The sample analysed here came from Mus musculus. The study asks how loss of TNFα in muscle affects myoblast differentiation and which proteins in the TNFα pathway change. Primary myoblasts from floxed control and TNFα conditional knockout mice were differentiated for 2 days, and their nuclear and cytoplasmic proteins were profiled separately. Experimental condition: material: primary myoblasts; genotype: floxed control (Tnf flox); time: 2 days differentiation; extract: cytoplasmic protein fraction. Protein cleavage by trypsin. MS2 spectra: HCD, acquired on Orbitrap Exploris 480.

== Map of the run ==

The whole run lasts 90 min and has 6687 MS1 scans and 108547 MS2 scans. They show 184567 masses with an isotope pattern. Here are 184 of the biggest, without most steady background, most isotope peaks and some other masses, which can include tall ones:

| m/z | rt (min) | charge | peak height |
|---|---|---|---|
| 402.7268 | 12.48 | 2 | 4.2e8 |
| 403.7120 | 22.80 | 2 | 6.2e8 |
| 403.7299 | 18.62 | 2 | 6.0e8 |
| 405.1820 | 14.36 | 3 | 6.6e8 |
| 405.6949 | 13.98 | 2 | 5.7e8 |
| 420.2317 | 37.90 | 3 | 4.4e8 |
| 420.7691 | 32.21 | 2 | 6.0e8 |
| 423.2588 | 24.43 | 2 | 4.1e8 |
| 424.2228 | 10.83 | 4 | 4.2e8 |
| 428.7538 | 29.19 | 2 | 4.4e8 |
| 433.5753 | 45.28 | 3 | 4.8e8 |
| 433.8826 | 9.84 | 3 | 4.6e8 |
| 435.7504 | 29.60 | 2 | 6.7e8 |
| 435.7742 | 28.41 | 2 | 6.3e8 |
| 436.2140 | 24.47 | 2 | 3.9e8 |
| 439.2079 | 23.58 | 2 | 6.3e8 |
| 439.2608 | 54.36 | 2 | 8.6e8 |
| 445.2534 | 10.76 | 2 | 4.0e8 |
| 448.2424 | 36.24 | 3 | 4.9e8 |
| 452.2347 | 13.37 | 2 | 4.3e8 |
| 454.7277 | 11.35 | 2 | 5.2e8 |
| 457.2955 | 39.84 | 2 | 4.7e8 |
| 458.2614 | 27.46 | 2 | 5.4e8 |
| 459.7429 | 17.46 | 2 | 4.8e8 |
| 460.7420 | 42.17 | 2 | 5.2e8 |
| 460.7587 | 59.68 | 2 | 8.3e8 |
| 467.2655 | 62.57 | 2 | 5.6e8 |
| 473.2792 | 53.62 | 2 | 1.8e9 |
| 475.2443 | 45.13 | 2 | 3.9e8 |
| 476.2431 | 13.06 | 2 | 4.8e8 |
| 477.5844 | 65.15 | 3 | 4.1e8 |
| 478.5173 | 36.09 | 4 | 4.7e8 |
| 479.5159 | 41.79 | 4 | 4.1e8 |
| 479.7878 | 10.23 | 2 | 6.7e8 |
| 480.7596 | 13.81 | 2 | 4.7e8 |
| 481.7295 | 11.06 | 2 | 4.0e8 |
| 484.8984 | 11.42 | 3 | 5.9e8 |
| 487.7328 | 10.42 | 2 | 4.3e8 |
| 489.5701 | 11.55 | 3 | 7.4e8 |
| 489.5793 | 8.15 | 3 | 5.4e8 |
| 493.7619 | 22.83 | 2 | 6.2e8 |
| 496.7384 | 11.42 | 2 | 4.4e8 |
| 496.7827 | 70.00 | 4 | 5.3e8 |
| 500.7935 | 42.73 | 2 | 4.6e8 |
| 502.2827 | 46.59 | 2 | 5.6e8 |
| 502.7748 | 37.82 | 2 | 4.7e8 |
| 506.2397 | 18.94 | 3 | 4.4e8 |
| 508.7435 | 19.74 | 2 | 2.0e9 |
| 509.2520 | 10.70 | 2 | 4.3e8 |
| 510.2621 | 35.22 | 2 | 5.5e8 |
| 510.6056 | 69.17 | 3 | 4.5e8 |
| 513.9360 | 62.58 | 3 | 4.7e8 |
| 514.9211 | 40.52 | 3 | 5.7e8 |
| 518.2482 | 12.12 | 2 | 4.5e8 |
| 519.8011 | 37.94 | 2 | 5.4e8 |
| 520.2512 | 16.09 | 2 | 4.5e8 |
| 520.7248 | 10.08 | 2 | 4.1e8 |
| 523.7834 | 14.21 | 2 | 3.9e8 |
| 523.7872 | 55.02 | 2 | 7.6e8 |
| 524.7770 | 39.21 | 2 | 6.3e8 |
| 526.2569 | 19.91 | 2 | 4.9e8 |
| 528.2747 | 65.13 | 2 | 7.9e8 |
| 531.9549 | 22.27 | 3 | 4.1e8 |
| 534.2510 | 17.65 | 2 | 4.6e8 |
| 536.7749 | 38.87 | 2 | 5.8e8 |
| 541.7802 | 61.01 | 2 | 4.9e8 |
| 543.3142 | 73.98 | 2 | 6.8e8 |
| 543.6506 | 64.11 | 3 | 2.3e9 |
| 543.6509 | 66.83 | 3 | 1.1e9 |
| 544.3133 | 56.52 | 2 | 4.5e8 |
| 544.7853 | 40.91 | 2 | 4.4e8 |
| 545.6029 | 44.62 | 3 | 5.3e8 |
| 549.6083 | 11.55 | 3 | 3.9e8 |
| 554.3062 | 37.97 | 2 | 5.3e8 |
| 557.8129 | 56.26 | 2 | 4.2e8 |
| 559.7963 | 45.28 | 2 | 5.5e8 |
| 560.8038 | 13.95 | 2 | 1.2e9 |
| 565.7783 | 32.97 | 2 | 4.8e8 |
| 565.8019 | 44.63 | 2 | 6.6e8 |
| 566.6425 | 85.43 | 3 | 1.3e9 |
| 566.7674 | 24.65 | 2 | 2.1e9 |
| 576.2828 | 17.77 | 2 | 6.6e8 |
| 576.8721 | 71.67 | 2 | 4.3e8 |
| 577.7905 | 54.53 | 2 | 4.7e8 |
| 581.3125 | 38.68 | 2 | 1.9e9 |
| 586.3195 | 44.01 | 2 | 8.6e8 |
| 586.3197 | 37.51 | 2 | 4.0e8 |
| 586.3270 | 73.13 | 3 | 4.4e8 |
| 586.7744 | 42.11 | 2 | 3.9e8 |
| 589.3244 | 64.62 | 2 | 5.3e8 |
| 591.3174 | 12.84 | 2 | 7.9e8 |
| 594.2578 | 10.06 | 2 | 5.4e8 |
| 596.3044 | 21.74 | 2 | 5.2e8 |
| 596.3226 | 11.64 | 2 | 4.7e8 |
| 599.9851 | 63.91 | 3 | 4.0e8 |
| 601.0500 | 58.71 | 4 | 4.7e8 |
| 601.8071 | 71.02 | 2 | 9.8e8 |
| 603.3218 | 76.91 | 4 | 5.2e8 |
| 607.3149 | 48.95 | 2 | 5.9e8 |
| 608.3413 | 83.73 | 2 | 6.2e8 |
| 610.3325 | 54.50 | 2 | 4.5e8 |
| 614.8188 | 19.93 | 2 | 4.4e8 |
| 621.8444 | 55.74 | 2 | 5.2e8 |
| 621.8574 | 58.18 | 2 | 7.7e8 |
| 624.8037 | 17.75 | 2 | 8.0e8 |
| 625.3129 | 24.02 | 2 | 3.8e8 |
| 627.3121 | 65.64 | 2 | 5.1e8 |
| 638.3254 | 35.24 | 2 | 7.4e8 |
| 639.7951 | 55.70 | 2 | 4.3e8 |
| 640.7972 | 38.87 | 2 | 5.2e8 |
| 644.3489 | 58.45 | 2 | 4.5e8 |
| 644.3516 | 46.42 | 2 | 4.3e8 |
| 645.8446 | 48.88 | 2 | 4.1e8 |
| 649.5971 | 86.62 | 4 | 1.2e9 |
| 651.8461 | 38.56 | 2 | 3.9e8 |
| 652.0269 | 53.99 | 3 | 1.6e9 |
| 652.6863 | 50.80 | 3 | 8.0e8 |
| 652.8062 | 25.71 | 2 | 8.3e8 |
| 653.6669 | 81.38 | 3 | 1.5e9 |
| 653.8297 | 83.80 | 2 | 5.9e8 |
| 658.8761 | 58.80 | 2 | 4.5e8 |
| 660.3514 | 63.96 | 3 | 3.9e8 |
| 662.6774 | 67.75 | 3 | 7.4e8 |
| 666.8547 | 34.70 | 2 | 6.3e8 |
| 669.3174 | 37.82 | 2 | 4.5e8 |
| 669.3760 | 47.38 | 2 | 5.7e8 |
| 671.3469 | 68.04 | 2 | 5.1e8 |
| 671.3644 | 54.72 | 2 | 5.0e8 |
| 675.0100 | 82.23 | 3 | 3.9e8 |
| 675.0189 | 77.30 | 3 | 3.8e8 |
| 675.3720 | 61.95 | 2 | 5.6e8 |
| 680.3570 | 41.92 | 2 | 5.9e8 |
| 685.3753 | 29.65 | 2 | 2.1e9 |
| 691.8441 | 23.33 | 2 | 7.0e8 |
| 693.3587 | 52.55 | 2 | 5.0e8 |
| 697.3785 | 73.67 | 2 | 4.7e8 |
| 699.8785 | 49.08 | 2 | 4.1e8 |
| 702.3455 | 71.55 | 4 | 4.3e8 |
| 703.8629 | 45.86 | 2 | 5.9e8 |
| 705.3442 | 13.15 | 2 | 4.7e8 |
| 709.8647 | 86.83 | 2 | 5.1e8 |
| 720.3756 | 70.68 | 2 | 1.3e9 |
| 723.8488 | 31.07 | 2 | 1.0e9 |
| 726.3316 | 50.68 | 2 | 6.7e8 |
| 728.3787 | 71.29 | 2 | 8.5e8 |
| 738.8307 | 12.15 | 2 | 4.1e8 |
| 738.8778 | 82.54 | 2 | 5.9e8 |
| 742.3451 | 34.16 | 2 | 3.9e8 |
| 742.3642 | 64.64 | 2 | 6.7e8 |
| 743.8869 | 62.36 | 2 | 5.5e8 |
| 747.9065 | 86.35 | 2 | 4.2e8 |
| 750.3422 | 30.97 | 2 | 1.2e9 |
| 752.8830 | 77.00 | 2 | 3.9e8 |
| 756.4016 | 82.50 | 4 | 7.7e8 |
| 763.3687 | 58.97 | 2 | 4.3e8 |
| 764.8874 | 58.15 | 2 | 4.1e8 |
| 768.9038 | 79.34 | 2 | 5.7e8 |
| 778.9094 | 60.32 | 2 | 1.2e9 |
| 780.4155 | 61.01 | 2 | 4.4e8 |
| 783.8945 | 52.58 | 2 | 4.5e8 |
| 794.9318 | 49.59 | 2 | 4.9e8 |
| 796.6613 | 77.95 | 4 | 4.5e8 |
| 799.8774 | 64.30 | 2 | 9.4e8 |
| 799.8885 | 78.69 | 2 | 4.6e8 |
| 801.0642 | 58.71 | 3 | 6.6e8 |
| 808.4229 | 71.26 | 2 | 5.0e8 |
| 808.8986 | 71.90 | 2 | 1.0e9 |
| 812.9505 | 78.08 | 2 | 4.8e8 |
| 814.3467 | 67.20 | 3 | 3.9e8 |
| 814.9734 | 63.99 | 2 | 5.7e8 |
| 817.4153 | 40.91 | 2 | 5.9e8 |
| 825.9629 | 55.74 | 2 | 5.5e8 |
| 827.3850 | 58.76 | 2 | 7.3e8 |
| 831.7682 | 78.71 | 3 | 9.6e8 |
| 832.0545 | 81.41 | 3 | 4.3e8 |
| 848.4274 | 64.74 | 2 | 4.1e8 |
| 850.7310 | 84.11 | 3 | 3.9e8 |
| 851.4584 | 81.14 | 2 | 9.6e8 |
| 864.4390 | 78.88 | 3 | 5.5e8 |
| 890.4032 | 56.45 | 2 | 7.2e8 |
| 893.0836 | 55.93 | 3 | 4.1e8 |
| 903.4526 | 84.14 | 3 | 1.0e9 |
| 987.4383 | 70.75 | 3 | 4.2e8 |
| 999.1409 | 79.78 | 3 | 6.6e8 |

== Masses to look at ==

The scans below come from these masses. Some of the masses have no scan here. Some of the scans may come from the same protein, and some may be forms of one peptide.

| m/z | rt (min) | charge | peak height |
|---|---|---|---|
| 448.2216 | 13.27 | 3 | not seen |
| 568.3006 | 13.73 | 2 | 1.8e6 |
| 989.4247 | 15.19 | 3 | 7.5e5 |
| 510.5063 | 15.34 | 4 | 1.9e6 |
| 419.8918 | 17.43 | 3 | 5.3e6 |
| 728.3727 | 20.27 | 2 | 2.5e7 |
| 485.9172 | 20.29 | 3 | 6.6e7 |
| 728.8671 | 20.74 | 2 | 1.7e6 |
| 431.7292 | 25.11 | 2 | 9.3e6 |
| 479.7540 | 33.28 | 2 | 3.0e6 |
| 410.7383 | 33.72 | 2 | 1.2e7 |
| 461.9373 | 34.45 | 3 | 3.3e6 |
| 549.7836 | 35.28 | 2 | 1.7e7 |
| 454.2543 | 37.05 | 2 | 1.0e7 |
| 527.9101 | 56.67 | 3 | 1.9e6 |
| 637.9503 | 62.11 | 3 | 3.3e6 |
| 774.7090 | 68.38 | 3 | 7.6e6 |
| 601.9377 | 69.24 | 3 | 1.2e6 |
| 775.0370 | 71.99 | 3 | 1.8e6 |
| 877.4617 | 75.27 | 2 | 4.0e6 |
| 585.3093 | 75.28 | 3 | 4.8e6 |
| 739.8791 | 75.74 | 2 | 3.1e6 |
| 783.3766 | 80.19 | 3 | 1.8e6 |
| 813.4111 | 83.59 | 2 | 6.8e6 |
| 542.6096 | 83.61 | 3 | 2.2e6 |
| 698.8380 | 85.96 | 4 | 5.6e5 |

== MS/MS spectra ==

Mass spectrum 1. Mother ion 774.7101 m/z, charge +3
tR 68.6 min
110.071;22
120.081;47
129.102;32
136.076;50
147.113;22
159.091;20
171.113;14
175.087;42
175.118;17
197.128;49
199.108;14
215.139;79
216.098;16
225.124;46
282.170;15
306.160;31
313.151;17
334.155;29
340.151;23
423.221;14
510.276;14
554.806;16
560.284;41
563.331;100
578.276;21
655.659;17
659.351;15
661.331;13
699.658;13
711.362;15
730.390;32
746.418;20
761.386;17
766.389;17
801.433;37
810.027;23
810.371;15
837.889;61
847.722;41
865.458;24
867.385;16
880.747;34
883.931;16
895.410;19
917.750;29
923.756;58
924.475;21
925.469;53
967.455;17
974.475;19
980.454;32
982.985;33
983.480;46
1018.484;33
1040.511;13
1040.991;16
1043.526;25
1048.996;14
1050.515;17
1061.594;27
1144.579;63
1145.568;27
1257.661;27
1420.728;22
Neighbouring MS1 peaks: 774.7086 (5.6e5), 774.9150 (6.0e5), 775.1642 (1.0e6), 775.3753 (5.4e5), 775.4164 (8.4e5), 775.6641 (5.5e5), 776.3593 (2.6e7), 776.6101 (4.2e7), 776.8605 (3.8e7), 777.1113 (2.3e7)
Fragment ions: {"110.071": "H immonium", "120.081": "F immonium", "129.102": "y1-H2O", "136.076": "Y immonium", "147.113": "y1", "215.139": "a2", "225.124": "b2-H2O", "313.151": "internal PTN", "340.151": "b3-H2O", "423.221": "y3", "560.284": "y4", "655.659": "y17 3+", "659.351": "y5", "730.390": "y6", "761.386": "y13 2+", "801.433": "y7", "883.931": "y15 2+", "974.475": "y17-NH3 2+", "982.985": "y17 2+", "983.480": "y17 2+ isotope", "1040.511": "y18 2+", "1043.526": "y9", "1144.579": "y10", "1257.661": "y11", "1420.728": "y12"}
Proposed peptide: ELDPTNMTYITNQAAVHFEK (near certain, 99%)

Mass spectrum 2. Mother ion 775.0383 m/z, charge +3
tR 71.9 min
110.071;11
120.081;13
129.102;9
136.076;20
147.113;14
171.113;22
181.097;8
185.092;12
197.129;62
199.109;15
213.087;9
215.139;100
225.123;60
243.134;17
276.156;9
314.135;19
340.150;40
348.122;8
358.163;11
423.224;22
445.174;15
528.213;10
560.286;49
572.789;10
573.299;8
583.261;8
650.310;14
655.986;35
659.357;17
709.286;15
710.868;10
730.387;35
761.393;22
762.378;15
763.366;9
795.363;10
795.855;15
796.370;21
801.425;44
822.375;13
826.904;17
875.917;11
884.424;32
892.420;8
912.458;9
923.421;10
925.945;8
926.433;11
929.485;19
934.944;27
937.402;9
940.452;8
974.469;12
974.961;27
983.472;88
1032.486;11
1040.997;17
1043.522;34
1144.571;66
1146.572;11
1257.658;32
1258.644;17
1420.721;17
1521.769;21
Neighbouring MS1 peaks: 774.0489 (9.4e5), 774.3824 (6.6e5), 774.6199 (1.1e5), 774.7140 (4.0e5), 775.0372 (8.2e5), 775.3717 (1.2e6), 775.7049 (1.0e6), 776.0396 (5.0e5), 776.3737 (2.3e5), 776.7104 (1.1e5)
Relative to scan 1, the neutral mass is about 0.98 Da heavier. Recurring here: scan 1's y5, y6, y7, y9, y10, y11, y12 and y13 2+. Shifted by that mass, divided by the ion's charge: scan 1's y15 2+ to 884.424, y17 2+ to 983.472, y17 3+ to 655.986, y18 2+ to 1040.997.
Fragment ions: {"110.071": "H immonium", "120.081": "F immonium", "129.102": "y1-H2O", "136.076": "Y immonium", "147.113": "y1", "171.113": "internal AV", "181.097": "internal PT-H2O", "185.092": "internal DP-CO", "199.109": "internal PT", "213.087": "internal DP", "215.139": "a2", "225.123": "b2-H2O", "243.134": "b2", "276.156": "y2", "314.135": "internal DPT", "340.150": "b3-H2O", "348.122": "internal TN(deam)M", "358.163": "b3", "423.224": "y3", "445.174": "internal PTN(deam)M", "560.286": "y4", "572.789": "y10 2+", "655.986": "y17 3+", "659.357": "y5", "709.286": "internal PTN(deam)MTY", "710.868": "y12 2+", "730.387": "y6", "761.393": "y13 2+", "801.425": "y7", "826.904": "y14 2+", "875.917": "y15-NH3 2+", "884.424": "y15 2+", "912.458": "y8-NH3", "925.945": "y16-H2O 2+", "926.433": "y16-NH3 2+", "929.485": "y8", "934.944": "y16 2+", "974.469": "y17-H2O 2+", "974.961": "y17-NH3 2+", "983.472": "y17 2+", "1032.486": "y18-NH3 2+", "1040.997": "y18 2+", "1043.522": "y9", "1144.571": "y10", "1257.658": "y11", "1420.721": "y12", "1521.769": "y13"}
Proposed peptide: ELDPTN(deam)MTYITNQAAVHFEK (near certain, 99%)

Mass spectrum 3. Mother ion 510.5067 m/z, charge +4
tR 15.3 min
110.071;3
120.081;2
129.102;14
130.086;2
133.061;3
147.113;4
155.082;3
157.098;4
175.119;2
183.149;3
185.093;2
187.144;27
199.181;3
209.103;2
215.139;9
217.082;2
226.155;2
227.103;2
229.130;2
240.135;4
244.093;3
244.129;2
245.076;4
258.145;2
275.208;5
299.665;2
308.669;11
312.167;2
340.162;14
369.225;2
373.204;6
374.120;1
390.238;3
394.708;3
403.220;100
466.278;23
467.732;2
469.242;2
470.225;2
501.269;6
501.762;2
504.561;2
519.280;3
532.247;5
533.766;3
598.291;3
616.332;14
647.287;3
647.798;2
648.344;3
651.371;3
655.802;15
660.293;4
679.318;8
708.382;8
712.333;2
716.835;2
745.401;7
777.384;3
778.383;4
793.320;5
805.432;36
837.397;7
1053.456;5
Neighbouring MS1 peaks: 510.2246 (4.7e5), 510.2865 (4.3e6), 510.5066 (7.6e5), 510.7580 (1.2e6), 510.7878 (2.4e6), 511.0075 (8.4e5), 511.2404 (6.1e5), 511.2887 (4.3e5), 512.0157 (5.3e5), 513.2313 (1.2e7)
Fragment ions: {"129.102": "y1-H2O", "130.086": "y1-NH3", "147.113": "y1", "240.135": "b2-H2O", "258.145": "b2", "275.208": "y2", "299.665": "y5-H2O 2+", "308.669": "y5 2+", "373.204": "y3-NH3", "374.120": "internal EED", "390.238": "y3", "469.242": "b8 2+", "470.225": "internal PEN(deam)K", "501.269": "y4-H2O", "519.280": "y4", "533.766": "b9 2+", "598.291": "b10 2+", "616.332": "y5", "647.287": "b11-NH3 2+", "655.802": "b11 2+", "712.333": "b12 2+"}
Proposed peptide: KEPKPEPMEEDLPEN(deam)KK (very likely, 95%)

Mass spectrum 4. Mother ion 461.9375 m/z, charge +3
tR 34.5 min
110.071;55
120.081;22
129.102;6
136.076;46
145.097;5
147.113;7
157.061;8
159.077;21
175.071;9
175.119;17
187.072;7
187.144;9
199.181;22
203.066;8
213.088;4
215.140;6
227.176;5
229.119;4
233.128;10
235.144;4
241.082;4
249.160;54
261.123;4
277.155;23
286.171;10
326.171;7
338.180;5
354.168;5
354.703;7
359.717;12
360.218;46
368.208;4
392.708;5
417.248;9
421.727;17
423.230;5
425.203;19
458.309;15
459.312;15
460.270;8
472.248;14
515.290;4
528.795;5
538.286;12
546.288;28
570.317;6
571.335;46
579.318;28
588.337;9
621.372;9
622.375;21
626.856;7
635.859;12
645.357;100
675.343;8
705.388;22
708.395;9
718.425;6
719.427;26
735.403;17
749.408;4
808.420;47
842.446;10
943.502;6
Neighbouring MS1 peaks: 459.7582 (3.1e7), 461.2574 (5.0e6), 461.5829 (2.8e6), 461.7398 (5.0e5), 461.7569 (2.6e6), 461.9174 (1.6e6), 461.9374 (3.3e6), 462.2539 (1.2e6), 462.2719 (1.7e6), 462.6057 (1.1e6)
Fragment ions: {"110.071": "H immonium", "175.119": "y1", "199.181": "a2", "227.176": "b2", "359.717": "b7-H2O 2+", "421.727": "y8 2+", "472.248": "y9 2+", "528.795": "y10 2+", "570.317": "y11-H2O 2+", "579.318": "y11 2+", "626.856": "y12-H2O 2+", "635.859": "y12 2+", "705.388": "y7", "718.425": "b7-H2O", "842.446": "y8", "943.502": "y9"}
Proposed peptide: ILTLTHGSVVSTR (near certain, 99%)

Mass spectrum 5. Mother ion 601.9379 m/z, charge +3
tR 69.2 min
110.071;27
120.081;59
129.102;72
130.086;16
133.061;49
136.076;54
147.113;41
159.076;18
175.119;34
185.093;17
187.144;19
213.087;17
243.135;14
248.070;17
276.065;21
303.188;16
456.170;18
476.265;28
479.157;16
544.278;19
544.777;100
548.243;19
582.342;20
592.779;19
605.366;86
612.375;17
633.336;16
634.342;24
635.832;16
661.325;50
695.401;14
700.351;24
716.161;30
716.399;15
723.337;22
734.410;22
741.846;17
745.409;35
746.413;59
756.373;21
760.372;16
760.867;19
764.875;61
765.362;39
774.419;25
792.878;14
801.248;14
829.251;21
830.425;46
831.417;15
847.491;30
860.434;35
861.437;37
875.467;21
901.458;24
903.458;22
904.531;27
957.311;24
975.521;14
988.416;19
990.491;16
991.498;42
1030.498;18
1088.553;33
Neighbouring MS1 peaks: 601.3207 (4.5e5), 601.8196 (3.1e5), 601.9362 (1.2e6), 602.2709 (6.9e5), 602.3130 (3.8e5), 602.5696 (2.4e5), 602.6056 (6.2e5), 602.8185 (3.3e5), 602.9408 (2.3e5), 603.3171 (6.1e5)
Fragment ions: {"120.081": "F immonium", "129.102": "y1-H2O", "130.086": "y1-NH3", "147.113": "y1", "248.070": "a2", "276.065": "b2", "303.188": "y5 2+", "605.366": "y5", "700.351": "y11 2+", "716.161": "b5", "716.399": "y6-H2O", "734.410": "y6", "764.875": "y12 2+", "801.248": "a6", "829.251": "b6", "847.491": "y7", "957.311": "b7"}
Proposed peptide: DC(cam)EEC(cam)IQLEPTFIK with a sodium ion in place of a proton (+21.982 Da) (unlocalised) (very likely, 90%)

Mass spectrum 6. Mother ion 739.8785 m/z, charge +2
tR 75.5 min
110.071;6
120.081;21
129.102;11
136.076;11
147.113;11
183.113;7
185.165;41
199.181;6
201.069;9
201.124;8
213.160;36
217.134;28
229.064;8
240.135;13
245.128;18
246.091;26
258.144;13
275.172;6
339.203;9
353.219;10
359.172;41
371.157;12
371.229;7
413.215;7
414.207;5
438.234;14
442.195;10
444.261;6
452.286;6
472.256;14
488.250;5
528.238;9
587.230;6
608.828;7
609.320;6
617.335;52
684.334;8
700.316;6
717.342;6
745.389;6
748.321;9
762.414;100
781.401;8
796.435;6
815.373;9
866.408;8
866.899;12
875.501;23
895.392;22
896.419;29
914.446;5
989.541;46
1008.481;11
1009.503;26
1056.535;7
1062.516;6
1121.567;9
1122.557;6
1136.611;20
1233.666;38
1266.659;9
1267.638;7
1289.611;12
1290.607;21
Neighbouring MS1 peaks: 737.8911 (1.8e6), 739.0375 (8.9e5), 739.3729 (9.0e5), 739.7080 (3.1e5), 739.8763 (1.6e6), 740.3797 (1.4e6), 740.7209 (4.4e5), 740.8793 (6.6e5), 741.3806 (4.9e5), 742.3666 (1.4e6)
Fragment ions: {"120.081": "F immonium", "129.102": "y1-H2O", "136.076": "Y immonium", "147.113": "y1", "217.134": "internal PF-CO", "229.064": "b2-NH3", "245.128": "internal PF", "246.091": "b2", "258.144": "y2-NH3", "275.172": "y2", "359.172": "internal NPF", "438.234": "y3", "472.256": "internal PFNL", "488.250": "internal PNLY", "587.230": "b5-NH3", "608.828": "y10-NH3 2+", "617.335": "y10 2+", "700.316": "b6-NH3", "717.342": "b6", "745.389": "y6-NH3", "762.414": "y6", "875.501": "y7", "989.541": "y8", "1136.611": "y9", "1233.666": "y10"}
Proposed peptide: MNPFNLPNLYQK (near certain, 99%)

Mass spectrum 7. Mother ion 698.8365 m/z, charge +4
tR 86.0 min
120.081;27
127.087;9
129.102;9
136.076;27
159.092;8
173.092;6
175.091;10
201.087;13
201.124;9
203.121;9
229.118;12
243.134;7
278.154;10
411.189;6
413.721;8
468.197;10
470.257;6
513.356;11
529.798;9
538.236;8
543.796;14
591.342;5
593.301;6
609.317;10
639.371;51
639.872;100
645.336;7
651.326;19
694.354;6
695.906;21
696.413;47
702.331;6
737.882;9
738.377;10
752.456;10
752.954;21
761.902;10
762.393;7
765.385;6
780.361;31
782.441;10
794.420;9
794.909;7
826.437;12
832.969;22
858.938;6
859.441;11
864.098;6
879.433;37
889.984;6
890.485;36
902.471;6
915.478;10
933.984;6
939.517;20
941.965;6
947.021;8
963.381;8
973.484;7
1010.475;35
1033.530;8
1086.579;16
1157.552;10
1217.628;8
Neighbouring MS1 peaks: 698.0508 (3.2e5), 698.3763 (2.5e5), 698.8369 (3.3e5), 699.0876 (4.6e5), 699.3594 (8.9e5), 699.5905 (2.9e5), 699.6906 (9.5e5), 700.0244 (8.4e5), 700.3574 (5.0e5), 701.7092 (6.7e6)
Fragment ions: {"136.076": "Y immonium", "175.091": "a2", "645.336": "y5", "737.882": "y12 2+", "738.377": "y12 2+ isotope", "794.420": "y13 2+", "858.938": "y14 2+", "859.441": "y14 2+ isotope", "864.098": "y21 3+", "902.471": "y7", "915.478": "y15 2+", "963.381": "b8", "1033.530": "y8"}
Proposed peptide: AMSYHNC(cam)VLELAQELMEKPIEMR (very likely, 90%)

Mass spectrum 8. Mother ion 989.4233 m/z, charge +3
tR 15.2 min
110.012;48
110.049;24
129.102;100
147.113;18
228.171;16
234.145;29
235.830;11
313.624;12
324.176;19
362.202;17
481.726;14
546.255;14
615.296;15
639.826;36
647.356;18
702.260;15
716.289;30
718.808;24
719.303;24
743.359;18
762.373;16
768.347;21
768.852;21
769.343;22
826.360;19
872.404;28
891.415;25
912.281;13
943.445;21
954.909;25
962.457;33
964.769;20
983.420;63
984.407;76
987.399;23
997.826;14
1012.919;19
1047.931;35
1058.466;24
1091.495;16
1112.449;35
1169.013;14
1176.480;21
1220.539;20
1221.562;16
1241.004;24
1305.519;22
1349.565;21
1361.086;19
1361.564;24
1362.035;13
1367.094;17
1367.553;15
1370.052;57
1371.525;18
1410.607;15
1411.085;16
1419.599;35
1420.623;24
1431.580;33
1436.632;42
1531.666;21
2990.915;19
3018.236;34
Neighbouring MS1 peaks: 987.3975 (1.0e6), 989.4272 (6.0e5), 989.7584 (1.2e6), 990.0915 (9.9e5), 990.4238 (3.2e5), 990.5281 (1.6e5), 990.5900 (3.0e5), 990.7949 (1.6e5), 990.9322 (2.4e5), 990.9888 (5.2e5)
Fragment ions: {"129.102": "y1-H2O", "147.113": "y1", "228.171": "b2", "234.145": "y2", "324.176": "y6 2+", "362.202": "y4", "481.726": "y9 2+", "546.255": "y10 2+", "615.296": "b5", "647.356": "y6", "716.289": "b12 2+", "718.808": "y13 2+", "743.359": "b6", "762.373": "y7", "768.347": "y14 2+", "768.852": "y14 2+ isotope", "872.404": "b7", "891.415": "y8", "943.445": "b8", "954.909": "y17 2+", "962.457": "y9", "983.420": "prec-H2O 3+", "1047.931": "y19 2+", "1058.466": "b9", "1091.495": "y10", "1112.449": "y20 2+", "1176.480": "y21 2+", "1220.539": "y11", "1241.004": "y22 2+", "1305.519": "y23 2+", "1349.565": "y12", "1370.052": "y24 2+", "1411.085": "y25-NH3 2+", "1419.599": "y25 2+", "1431.580": "b12", "1436.632": "y13"}
Proposed peptide: KVEEEQEADEEDVSEEEAEDREGASK (near certain, 99%)

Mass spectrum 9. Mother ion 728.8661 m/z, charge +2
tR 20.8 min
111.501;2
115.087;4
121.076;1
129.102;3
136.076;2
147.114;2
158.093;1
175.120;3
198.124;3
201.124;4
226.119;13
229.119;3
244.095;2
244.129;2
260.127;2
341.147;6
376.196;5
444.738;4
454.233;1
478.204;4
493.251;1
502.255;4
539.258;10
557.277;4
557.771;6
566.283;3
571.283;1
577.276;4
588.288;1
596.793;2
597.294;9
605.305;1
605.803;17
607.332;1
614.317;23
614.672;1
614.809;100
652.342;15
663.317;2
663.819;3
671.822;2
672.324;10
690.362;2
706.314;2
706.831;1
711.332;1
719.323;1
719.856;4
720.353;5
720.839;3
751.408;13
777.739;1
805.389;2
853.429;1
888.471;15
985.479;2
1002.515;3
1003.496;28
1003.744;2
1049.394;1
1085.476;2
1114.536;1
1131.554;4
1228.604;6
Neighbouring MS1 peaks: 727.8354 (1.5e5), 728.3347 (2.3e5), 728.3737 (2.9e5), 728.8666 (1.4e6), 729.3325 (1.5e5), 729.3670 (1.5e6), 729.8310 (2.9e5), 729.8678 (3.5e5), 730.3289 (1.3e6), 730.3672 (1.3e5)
Fragment ions: {"136.076": "Y immonium", "158.093": "y1-NH3", "175.120": "y1", "198.124": "internal PQ-CO", "201.124": "a2", "226.119": "internal PQ", "229.119": "b2", "244.095": "internal QN(deam)", "341.147": "internal DPQ", "376.196": "y3", "444.738": "y7 2+", "454.233": "b4", "478.204": "internal PQN(deam)H", "493.251": "y8-H2O 2+", "502.255": "y8 2+", "539.258": "y4", "557.277": "y9-H2O 2+", "557.771": "y9-NH3 2+", "566.283": "y9 2+", "577.276": "internal PQN(deam)HV", "605.803": "y10-H2O 2+", "614.809": "y10 2+", "652.342": "y5", "663.317": "y11-H2O 2+", "663.819": "y11-NH3 2+", "672.324": "y11 2+", "690.362": "internal PQN(deam)HVL", "706.314": "b6", "719.856": "prec-H2O 2+", "720.353": "prec-NH3 2+", "751.408": "y6", "805.389": "b7", "888.471": "y7", "985.479": "y8-H2O", "1003.496": "y8", "1114.536": "y9-NH3", "1131.554": "y9", "1228.604": "y10"}
Proposed peptide: LDPQN(deam)HVLYSNR (near certain, 99%)

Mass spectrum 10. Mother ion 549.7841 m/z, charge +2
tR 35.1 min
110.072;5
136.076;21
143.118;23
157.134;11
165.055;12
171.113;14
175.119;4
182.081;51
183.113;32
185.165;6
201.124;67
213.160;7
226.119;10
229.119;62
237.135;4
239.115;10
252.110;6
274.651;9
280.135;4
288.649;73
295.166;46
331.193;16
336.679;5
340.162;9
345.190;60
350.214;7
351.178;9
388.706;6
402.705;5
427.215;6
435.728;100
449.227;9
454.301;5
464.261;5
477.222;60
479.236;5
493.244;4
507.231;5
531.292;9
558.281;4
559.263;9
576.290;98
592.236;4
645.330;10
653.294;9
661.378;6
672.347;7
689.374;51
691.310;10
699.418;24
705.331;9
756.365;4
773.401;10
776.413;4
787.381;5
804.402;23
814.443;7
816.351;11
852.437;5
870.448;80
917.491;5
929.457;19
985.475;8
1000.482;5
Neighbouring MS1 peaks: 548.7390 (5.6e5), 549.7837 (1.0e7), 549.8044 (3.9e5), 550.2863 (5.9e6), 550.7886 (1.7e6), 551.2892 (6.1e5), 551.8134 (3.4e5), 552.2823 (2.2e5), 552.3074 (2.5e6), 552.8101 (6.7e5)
Against scan 9, the neutral mass is about 358.16 Da lighter. Recurring here: that scan's b2. Shifted by that mass, divided by the ion's charge: scan 9's y8 to 645.330 (y5 here), y9 to 773.401 (y6 here), y10 to 870.448 (y7 here), y10 2+ to 435.728 (y7 2+ here), y11 2+ to 493.244 (y8 2+ here).
Fragment ions: {"110.072": "H immonium", "136.076": "Y immonium", "182.081": "y1", "185.165": "internal VL-CO", "201.124": "a2", "213.160": "internal VL", "226.119": "internal PQ", "229.119": "b2", "237.135": "internal HV", "252.110": "internal NH", "295.166": "y2", "340.162": "internal PQN", "351.178": "internal NHV", "402.705": "b7 2+", "427.215": "y7-NH3 2+", "435.728": "y7 2+", "464.261": "internal NHVL", "477.222": "internal PQNH", "479.236": "internal QNHV", "493.244": "y8 2+", "531.292": "y4", "576.290": "internal PQNHV", "645.330": "y5", "689.374": "internal PQNHVL", "705.331": "b6", "756.365": "y6-NH3", "773.401": "y6", "787.381": "b7-NH3", "804.402": "b7", "870.448": "y7", "917.491": "b8", "985.475": "y8"}
Proposed peptide: LDPQNHVLY (near certain, 99%)

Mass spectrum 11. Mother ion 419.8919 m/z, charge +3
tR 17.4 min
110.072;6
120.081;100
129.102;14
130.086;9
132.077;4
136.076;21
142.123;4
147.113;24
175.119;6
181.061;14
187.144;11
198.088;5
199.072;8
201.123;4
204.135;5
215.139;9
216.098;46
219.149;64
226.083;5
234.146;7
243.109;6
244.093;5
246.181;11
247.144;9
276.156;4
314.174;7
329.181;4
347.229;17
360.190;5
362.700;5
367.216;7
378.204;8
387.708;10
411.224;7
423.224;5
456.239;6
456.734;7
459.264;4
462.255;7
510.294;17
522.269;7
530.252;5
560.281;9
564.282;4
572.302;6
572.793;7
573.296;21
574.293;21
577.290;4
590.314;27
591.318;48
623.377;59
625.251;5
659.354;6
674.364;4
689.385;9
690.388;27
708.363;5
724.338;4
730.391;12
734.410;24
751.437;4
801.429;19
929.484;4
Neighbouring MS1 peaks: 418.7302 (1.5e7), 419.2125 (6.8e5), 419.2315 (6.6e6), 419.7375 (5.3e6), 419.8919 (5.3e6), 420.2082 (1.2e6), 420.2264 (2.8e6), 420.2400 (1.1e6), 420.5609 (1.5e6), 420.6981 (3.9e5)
Relative to scan 1, this peptide measures about 1064.45 Da lighter. Shared peaks include that scan's y1, y3, y4, y5, y6 and y7.
Fragment ions: {"110.072": "H immonium", "120.081": "F immonium", "129.102": "y1-H2O", "130.086": "y1-NH3", "147.113": "y1", "187.144": "a2", "215.139": "b2", "276.156": "y2", "329.181": "b3", "423.224": "y3", "456.239": "y8-H2O 2+", "456.734": "y8-NH3 2+", "522.269": "y9 2+", "560.281": "y4", "564.282": "y10-NH3 2+", "572.793": "y10 2+", "659.354": "y5", "730.391": "y6", "801.429": "y7", "929.484": "y8"}
Proposed peptide: ITNQAAVHFEK (near certain, 99%)

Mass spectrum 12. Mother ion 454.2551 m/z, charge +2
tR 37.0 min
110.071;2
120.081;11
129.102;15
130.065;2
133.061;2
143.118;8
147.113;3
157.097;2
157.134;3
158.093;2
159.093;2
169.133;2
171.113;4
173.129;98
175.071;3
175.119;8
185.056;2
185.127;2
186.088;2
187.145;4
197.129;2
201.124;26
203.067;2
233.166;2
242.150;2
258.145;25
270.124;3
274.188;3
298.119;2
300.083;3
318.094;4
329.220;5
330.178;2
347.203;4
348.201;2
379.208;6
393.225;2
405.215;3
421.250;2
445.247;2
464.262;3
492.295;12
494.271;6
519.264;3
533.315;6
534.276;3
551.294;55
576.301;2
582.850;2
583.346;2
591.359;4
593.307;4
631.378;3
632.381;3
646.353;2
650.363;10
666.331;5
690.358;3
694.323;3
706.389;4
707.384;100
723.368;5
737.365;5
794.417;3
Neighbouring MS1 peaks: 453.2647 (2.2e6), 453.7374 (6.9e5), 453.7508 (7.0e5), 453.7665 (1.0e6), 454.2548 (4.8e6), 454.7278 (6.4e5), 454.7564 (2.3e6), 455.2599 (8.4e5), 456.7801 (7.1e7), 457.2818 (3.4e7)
Fragment ions: {"120.081": "F immonium", "129.102": "internal GV-CO", "143.118": "internal LG-CO", "157.097": "internal GV", "158.093": "y1-NH3", "171.113": "internal LG", "173.129": "a2", "175.119": "y1", "201.124": "b2", "258.145": "b3", "330.178": "y3-NH3", "347.203": "y3", "445.247": "prec-H2O 2+", "494.271": "y4", "551.294": "y5", "650.363": "y6", "690.358": "y7-NH3", "707.384": "y7"}
Proposed peptide: SLGVGFATR (near certain, 99%)

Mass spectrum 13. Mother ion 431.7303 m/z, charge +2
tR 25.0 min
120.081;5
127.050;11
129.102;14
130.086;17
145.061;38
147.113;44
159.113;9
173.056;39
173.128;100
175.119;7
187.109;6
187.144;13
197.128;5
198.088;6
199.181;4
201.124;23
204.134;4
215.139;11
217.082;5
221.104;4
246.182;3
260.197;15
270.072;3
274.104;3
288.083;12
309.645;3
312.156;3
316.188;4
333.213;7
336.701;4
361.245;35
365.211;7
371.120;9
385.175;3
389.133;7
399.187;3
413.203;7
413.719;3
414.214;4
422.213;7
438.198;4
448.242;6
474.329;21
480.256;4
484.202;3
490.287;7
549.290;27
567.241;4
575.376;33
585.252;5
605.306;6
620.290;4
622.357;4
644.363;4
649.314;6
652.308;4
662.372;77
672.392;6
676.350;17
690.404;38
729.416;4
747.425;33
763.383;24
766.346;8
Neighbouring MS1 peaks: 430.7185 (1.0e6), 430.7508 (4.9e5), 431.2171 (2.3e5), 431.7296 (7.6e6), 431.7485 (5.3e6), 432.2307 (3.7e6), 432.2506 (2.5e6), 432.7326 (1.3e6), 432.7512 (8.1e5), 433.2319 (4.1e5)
Fragment ions: {"129.102": "y1-H2O", "130.086": "y1-NH3", "145.061": "a2", "147.113": "y1", "173.056": "b2", "187.144": "internal TI-CO", "197.128": "internal TI-H2O", "215.139": "internal TI", "217.082": "internal DT", "260.197": "y2", "270.072": "b3-H2O", "274.104": "internal GDT", "288.083": "b3", "316.188": "internal TIT", "336.701": "y6-H2O 2+", "361.245": "y3", "365.211": "y7-H2O 2+", "371.120": "b4-H2O", "389.133": "b4", "474.329": "y4", "484.202": "b5-H2O", "575.376": "y5", "585.252": "b6-H2O", "672.392": "y6-H2O", "690.404": "y6", "729.416": "y7-H2O", "747.425": "y7"}
Proposed peptide: N(deam)GDTITIK (near certain, 99%)

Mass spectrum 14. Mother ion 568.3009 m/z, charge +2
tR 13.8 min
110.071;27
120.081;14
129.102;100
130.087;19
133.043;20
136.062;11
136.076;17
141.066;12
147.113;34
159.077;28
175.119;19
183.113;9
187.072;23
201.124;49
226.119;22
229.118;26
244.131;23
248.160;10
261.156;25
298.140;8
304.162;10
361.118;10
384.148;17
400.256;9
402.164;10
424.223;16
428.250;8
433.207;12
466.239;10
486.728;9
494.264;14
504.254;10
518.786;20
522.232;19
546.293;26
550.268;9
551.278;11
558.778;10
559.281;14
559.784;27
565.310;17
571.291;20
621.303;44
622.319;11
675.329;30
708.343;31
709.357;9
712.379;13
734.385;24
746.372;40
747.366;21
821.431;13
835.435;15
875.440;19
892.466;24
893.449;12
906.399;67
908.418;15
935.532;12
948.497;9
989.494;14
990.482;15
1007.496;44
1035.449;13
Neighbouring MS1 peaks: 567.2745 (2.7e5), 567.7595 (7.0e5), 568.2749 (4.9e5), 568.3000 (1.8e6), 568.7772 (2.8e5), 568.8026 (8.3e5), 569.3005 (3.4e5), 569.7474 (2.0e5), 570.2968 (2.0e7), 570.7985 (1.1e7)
Fragment ions: {"110.071": "H immonium", "120.081": "F immonium", "129.102": "y1-H2O", "130.087": "y1-NH3", "136.076": "Y immonium", "147.113": "y1", "226.119": "b2-H2O", "244.131": "b2", "261.156": "y2", "298.140": "b3-NH3", "400.256": "a4", "424.223": "y3", "428.250": "b4", "486.728": "b8-NH3 2+", "504.254": "y8 2+", "559.784": "prec-NH3 2+", "565.310": "b5", "571.291": "y4", "708.343": "y5", "712.379": "b6", "821.431": "y6", "875.440": "b7", "892.466": "y7", "989.494": "b8", "990.482": "y8-NH3", "1007.496": "y8"}
Proposed peptide: KDAIHFYNK (near certain, 99%)

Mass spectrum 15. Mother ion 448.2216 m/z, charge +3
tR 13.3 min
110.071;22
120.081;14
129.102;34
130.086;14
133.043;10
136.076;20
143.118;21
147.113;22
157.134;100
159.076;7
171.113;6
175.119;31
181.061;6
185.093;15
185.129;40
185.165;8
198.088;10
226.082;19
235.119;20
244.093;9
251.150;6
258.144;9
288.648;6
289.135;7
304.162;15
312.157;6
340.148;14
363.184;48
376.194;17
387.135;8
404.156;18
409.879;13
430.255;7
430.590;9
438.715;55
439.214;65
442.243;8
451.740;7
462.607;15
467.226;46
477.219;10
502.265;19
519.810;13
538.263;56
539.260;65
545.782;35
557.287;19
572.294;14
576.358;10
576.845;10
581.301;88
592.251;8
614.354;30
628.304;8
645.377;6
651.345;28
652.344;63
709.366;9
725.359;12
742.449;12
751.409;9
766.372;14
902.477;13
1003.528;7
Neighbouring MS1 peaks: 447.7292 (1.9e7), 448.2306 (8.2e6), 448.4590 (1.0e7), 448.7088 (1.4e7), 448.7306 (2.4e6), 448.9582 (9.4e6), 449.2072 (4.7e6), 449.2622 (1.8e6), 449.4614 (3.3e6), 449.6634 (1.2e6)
Against scan 9, the neutral mass is about 114.07 Da lighter. The peaks in common include that scan's y1, y3, y4, y5 and y6. Moved by the same mass: scan 9's b6 to 592.251 (b5 here).
Fragment ions: {"110.071": "H immonium", "136.076": "Y immonium", "175.119": "y1", "185.093": "a2", "376.194": "y3", "409.879": "y10 3+", "539.260": "y4", "557.287": "y9-NH3 2+", "592.251": "b5", "652.344": "y5", "751.409": "y6"}
Proposed peptide: DPQNHVLYSNR (near certain, 99%)

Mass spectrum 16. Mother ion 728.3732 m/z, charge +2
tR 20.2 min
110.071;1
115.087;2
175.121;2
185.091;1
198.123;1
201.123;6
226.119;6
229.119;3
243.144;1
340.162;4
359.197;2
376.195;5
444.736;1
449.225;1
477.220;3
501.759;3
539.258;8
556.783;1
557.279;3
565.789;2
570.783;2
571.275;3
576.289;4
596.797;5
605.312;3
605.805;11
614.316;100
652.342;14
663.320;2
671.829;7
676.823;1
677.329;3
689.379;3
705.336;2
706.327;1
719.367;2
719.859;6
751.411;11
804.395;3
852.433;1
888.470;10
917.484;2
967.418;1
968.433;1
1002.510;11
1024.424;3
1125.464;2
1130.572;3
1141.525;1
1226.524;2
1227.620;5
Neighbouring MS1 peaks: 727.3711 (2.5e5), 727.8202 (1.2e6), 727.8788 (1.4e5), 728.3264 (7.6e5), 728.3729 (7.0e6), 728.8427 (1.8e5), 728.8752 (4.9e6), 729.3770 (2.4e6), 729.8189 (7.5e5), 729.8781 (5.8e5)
Relative to scan 9, the neutral mass is about 0.99 Da lighter. The peaks in common include that scan's b2, y1, y3, y4, y5, y6, y7 and y7 2+. Shifted by that mass, divided by the ion's charge: that scan's b6 to 705.336, b7 to 804.395, y8 to 1002.510, y8 2+ to 501.759, y9 to 1130.572.
Fragment ions: {"110.071": "H immonium", "175.121": "y1", "198.123": "internal PQ-CO", "201.123": "a2", "226.119": "internal PQ", "229.119": "b2", "340.162": "internal PQN", "376.195": "y3", "444.736": "y7 2+", "477.220": "internal PQNH", "501.759": "y8 2+", "539.258": "y4", "556.783": "y9-H2O 2+", "557.279": "y9-NH3 2+", "565.789": "y9 2+", "576.289": "internal PQNHV", "605.312": "y10-H2O 2+", "605.805": "y10-NH3 2+", "614.316": "y10 2+", "652.342": "y5", "663.320": "y11-NH3 2+", "671.829": "y11 2+", "705.336": "b6", "719.367": "prec-H2O 2+", "719.859": "prec-NH3 2+", "751.411": "y6", "804.395": "b7", "888.470": "y7", "917.484": "b8", "1002.510": "y8", "1130.572": "y9", "1227.620": "y10"}
Proposed peptide: LDPQNHVLYSNR (near certain, 99%)

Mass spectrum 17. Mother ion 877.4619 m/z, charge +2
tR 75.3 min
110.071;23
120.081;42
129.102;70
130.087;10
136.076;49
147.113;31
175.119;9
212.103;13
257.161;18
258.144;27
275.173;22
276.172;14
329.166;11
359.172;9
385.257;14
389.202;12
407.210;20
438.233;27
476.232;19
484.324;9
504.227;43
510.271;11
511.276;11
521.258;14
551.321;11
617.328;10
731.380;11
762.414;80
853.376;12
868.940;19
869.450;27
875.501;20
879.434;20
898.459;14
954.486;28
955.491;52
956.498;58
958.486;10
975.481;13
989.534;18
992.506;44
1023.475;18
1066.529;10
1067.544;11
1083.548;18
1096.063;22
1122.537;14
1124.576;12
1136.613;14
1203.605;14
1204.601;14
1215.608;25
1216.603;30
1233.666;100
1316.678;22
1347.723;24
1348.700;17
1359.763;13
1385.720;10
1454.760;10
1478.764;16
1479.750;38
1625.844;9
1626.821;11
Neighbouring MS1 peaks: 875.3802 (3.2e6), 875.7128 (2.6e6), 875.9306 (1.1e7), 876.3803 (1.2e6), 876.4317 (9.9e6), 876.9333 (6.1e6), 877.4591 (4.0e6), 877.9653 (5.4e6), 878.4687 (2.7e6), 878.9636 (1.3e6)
Against scan 6, the neutral mass is about 275.17 Da heavier. The peaks in common include scan 6's y2, y3, y6, y7, y8, y9, y10 and y10 2+. Shifted by that mass: that scan's b2 to 521.258 (b4 here), b6 to 992.506 (b8 here).
Fragment ions: {"120.081": "F immonium", "129.102": "y1-H2O", "130.087": "y1-NH3", "136.076": "Y immonium", "147.113": "y1", "212.103": "internal NP", "257.161": "y2-H2O", "258.144": "y2-NH3", "275.173": "y2", "276.172": "b2", "359.172": "internal NPF", "389.202": "b3-H2O", "407.210": "b3", "438.233": "y3", "504.227": "b4-NH3", "521.258": "b4", "551.321": "y4", "617.328": "y10 2+", "731.380": "b12-H2O 2+", "762.414": "y6", "868.940": "prec-NH3 2+", "869.450": "prec-NH3 2+ isotope", "875.501": "y7", "879.434": "b7", "975.481": "b8-NH3", "989.534": "y8", "992.506": "b8", "1136.613": "y9", "1203.605": "b10", "1204.601": "b10 isotope", "1233.666": "y10", "1316.678": "b11", "1347.723": "y11", "1478.764": "y12", "1479.750": "b12", "1625.844": "y13"}
Proposed peptide: KFMNPFNLPNLYQK (near certain, 99%)

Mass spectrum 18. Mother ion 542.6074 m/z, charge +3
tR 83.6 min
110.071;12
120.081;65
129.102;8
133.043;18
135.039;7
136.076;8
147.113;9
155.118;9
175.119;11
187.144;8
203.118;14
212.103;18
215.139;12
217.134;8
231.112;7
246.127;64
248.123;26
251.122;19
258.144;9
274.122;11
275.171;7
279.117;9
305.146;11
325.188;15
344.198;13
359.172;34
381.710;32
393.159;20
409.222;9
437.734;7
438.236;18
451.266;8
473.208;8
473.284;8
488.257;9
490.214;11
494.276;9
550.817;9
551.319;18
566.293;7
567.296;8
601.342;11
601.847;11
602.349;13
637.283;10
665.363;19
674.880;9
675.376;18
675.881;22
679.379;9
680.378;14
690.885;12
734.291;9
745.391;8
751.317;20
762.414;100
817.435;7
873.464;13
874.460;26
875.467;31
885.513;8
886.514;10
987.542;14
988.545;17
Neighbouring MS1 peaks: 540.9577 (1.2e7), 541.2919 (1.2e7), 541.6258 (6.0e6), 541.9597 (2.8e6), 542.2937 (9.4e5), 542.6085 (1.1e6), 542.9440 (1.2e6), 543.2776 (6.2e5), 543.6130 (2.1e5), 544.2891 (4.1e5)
Against scan 17, the neutral mass is about 128.11 Da lighter. Shared peaks include scan 17's y1, y2, y3, y4 and y6. Shifted by that mass: scan 17's b4 to 393.159 (b3 here), b7 to 751.317 (b6 here).
Fragment ions: {"120.081": "F immonium", "129.102": "y1-H2O", "136.076": "Y immonium", "147.113": "y1", "251.122": "a2", "258.144": "y2-NH3", "275.171": "y2", "279.117": "b2", "325.188": "internal NLP", "359.172": "internal NPF", "381.710": "y6 2+", "393.159": "b3", "438.236": "y3", "490.214": "b4", "551.319": "y4", "637.283": "b5", "665.363": "y5", "734.291": "b6-NH3", "745.391": "y6-NH3", "751.317": "b6", "762.414": "y6"}
Proposed peptide: FMNPFNLPNLYQK (very likely, 90%)

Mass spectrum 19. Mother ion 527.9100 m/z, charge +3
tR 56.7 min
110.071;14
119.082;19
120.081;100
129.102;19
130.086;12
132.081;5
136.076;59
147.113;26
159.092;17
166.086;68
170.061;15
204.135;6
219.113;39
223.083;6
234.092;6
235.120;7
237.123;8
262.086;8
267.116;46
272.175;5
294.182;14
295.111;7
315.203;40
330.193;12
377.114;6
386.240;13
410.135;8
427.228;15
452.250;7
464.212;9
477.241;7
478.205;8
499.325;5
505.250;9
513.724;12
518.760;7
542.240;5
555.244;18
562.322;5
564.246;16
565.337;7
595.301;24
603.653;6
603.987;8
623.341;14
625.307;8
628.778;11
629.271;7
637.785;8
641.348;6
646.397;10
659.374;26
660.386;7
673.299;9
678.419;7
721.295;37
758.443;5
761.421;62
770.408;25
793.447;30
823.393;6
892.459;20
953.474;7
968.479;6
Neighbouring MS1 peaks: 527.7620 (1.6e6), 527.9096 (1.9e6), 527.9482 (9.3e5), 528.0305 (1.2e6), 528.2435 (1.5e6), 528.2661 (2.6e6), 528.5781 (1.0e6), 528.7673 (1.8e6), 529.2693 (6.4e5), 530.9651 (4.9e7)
Fragment ions: {"110.071": "H immonium", "120.081": "F immonium", "136.076": "Y immonium", "166.086": "y1", "219.113": "y2-H2O", "237.123": "y2", "478.205": "b8 2+", "513.724": "b9 2+", "555.244": "b10-H2O 2+", "564.246": "b10 2+", "625.307": "internal PHATFA", "628.778": "b11-H2O 2+", "637.785": "b11 2+", "673.299": "b12 2+", "721.295": "b6"}
Proposed peptide: YTFHGDPHATFAAF (near certain, 99%)

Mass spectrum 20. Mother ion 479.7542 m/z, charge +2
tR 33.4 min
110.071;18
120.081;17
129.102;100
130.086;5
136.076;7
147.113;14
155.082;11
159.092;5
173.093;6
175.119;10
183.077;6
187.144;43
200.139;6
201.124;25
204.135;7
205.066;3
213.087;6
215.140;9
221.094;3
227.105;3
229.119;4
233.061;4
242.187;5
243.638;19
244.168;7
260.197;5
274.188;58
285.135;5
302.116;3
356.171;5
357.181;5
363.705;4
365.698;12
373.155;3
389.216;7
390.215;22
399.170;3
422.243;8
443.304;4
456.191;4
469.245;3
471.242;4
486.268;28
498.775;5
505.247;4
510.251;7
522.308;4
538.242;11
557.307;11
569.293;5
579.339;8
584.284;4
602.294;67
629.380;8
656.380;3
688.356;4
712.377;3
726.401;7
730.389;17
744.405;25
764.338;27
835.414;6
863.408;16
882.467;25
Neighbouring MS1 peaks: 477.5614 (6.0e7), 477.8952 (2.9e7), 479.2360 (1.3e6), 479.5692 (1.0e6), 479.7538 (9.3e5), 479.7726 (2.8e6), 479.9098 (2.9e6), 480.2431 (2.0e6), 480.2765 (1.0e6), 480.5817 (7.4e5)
Fragment ions: {"129.102": "y1-H2O", "130.086": "y1-NH3", "147.113": "y1", "159.092": "W immonium", "201.124": "a2", "204.135": "y2", "229.119": "b2", "365.698": "y6 2+", "390.215": "y3", "399.170": "internal PDW", "422.243": "y7 2+", "456.191": "internal PDWG", "471.242": "prec-NH3 2+", "505.247": "y4", "569.293": "b5", "584.284": "y5-H2O", "602.294": "y5", "712.377": "y6-H2O", "730.389": "y6"}
Proposed peptide: DLKPDWGK (near certain, 99%)

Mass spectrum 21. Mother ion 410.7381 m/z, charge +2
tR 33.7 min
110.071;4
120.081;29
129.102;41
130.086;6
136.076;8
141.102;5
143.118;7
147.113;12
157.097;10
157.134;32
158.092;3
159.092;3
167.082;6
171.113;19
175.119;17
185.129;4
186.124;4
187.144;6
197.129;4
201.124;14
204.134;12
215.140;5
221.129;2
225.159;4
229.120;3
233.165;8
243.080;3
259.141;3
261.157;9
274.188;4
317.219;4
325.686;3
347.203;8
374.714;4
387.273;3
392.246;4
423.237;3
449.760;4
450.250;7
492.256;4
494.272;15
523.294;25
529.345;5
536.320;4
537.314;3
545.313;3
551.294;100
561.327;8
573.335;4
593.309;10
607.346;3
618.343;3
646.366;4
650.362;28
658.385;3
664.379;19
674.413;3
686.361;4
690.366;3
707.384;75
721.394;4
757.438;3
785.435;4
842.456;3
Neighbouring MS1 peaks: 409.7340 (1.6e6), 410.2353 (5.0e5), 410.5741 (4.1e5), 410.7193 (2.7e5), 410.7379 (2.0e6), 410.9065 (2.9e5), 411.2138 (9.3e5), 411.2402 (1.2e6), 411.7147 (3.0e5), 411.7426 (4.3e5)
Compared with scan 12, the neutral mass is about 87.03 Da lighter. The peaks in common include that scan's y1, y3, y4, y5, y6 and y7. Moved by the same mass: that scan's b3 to 171.113 (b2 here).
Fragment ions: {"120.081": "F immonium", "129.102": "internal GV-CO", "143.118": "a2", "157.097": "internal GV", "158.092": "y1-NH3", "171.113": "b2", "175.119": "y1", "259.141": "y2-NH3", "325.686": "y6 2+", "347.203": "y3", "494.272": "y4", "545.313": "b6", "551.294": "y5", "650.362": "y6", "707.384": "y7"}
Proposed peptide: LGVGFATR (near certain, 99%)

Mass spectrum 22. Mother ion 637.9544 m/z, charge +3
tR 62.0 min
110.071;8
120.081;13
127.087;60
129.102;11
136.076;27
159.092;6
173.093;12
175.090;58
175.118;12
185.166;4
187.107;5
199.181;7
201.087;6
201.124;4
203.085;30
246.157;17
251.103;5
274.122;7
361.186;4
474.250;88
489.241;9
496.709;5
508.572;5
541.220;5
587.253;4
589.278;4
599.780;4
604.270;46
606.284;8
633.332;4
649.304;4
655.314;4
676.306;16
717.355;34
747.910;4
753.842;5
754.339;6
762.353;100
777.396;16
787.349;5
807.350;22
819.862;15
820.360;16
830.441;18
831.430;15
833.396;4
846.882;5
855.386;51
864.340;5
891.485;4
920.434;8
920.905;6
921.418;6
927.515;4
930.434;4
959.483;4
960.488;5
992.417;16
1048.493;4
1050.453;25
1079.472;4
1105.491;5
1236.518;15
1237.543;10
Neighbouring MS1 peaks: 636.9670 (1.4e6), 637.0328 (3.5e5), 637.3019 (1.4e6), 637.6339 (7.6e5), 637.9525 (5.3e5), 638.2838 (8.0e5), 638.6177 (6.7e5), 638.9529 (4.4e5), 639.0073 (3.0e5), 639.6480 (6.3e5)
Fragment ions: -
Proposed peptide: no reliable match

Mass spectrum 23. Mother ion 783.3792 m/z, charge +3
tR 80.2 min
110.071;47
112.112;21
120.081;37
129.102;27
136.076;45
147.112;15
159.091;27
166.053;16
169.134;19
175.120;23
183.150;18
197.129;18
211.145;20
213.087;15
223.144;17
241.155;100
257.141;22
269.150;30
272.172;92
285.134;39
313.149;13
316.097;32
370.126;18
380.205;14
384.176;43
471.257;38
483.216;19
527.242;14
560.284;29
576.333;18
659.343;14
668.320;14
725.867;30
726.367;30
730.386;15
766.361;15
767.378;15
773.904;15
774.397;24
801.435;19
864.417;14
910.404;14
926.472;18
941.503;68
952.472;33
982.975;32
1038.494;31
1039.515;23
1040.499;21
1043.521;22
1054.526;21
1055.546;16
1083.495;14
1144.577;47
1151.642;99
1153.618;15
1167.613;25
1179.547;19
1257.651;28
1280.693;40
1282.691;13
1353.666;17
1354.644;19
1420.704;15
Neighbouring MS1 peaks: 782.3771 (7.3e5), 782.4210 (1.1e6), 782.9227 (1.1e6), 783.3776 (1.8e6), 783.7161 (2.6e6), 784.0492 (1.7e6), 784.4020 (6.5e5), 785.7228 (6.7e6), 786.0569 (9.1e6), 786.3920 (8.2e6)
Against scan 1, this peptide measures about 26.01 Da heavier. Shared peaks include that scan's y6, y7, y9, y10, y11, y12, y17 2+ and y18 2+.
Fragment ions: {"110.071": "H immonium", "120.081": "F immonium", "129.102": "y1-H2O", "136.076": "Y immonium", "147.112": "y1", "241.155": "a2", "269.150": "b2", "313.149": "internal PTN", "384.176": "b3", "560.284": "y4", "659.343": "y5", "730.386": "y6", "801.435": "y7", "910.404": "b8-H2O", "982.975": "y17 2+", "1040.499": "y18 2+", "1043.521": "y9", "1144.577": "y10", "1257.651": "y11", "1420.704": "y12"}
Proposed peptide: (+26)-ELDPTNMTYITNQAAVHFEK (very likely, 85%); or anything else (long shot, 15%)

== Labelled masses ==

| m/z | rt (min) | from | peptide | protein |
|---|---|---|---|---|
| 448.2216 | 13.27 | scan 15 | DPQNHVLYSNR | Stip1 |
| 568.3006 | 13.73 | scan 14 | KDAIHFYNK | Stip1 |
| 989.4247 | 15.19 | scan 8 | KVEEEQEADEEDVSEEEAEDREGASK | Tmx1 |
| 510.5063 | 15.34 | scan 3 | KEPKPEPMEEDLPEN(deam)KK | Stip1 |
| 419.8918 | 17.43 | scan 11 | ITNQAAVHFEK | Stip1 |
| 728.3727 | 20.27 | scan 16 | LDPQNHVLYSNR | Stip1 |
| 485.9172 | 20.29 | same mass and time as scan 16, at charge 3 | LDPQNHVLYSNR | Stip1 |
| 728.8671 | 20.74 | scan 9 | LDPQN(deam)HVLYSNR | Stip1 |
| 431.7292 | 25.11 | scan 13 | N(deam)GDTITIK | Fabp3 |
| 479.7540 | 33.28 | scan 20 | DLKPDWGK | Stip1 |
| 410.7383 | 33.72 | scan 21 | LGVGFATR | Fabp3 (or a close relative) |
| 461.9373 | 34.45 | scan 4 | ILTLTHGSVVSTR | Fabp3 |
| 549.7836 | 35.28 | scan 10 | LDPQNHVLY | Stip1 |
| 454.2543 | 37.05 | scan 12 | SLGVGFATR | Fabp3 |
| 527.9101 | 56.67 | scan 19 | YTFHGDPHATFAAF | Dnajb4 |
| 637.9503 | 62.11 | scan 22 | unlabelled | - |
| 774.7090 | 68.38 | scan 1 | ELDPTNMTYITNQAAVHFEK | Stip1 |
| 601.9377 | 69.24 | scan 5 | DC(cam)EEC(cam)IQLEPTFIK with a sodium ion in place of a proton (+21.982 Da) (unlocalised) | Stip1 |
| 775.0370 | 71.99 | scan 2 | ELDPTN(deam)MTYITNQAAVHFEK | Stip1 |
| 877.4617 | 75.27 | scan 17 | KFMNPFNLPNLYQK | Stip1 |
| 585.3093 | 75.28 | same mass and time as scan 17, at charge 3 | KFMNPFNLPNLYQK | Stip1 |
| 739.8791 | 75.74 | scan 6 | MNPFNLPNLYQK | Stip1 |
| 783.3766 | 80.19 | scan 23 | (+26)-ELDPTNMTYITNQAAVHFEK | Stip1 |
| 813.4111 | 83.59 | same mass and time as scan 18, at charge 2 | FMNPFNLPNLYQK | Stip1 |
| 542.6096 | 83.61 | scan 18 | FMNPFNLPNLYQK | Stip1 |
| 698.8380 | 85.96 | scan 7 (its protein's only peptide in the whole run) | AMSYHNC(cam)VLELAQELMEKPIEMR | Ttc28 (rests on one peptide) |

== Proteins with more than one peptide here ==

- Scans 1, 2, 3, 5, 6, 9, 10, 11, 14, 15, 16, 17, 18, 20 and 23: 12 peptides of Stress-induced-phosphoprotein 1 (Stip1, Q60864). These scans cover residues 33-44, 66-73, 123-136, 207-223, 253-272, 317-325 and 416-429 of its 543 residues.
- Scans 4, 12, 13 and 21: 4 peptides of Fatty acid-binding protein, heart (Fabp3, P11404). These scans cover residues 23-31, 46-53 and 115-127 of its 133 residues. 1 of the peptides could also come from a close relative.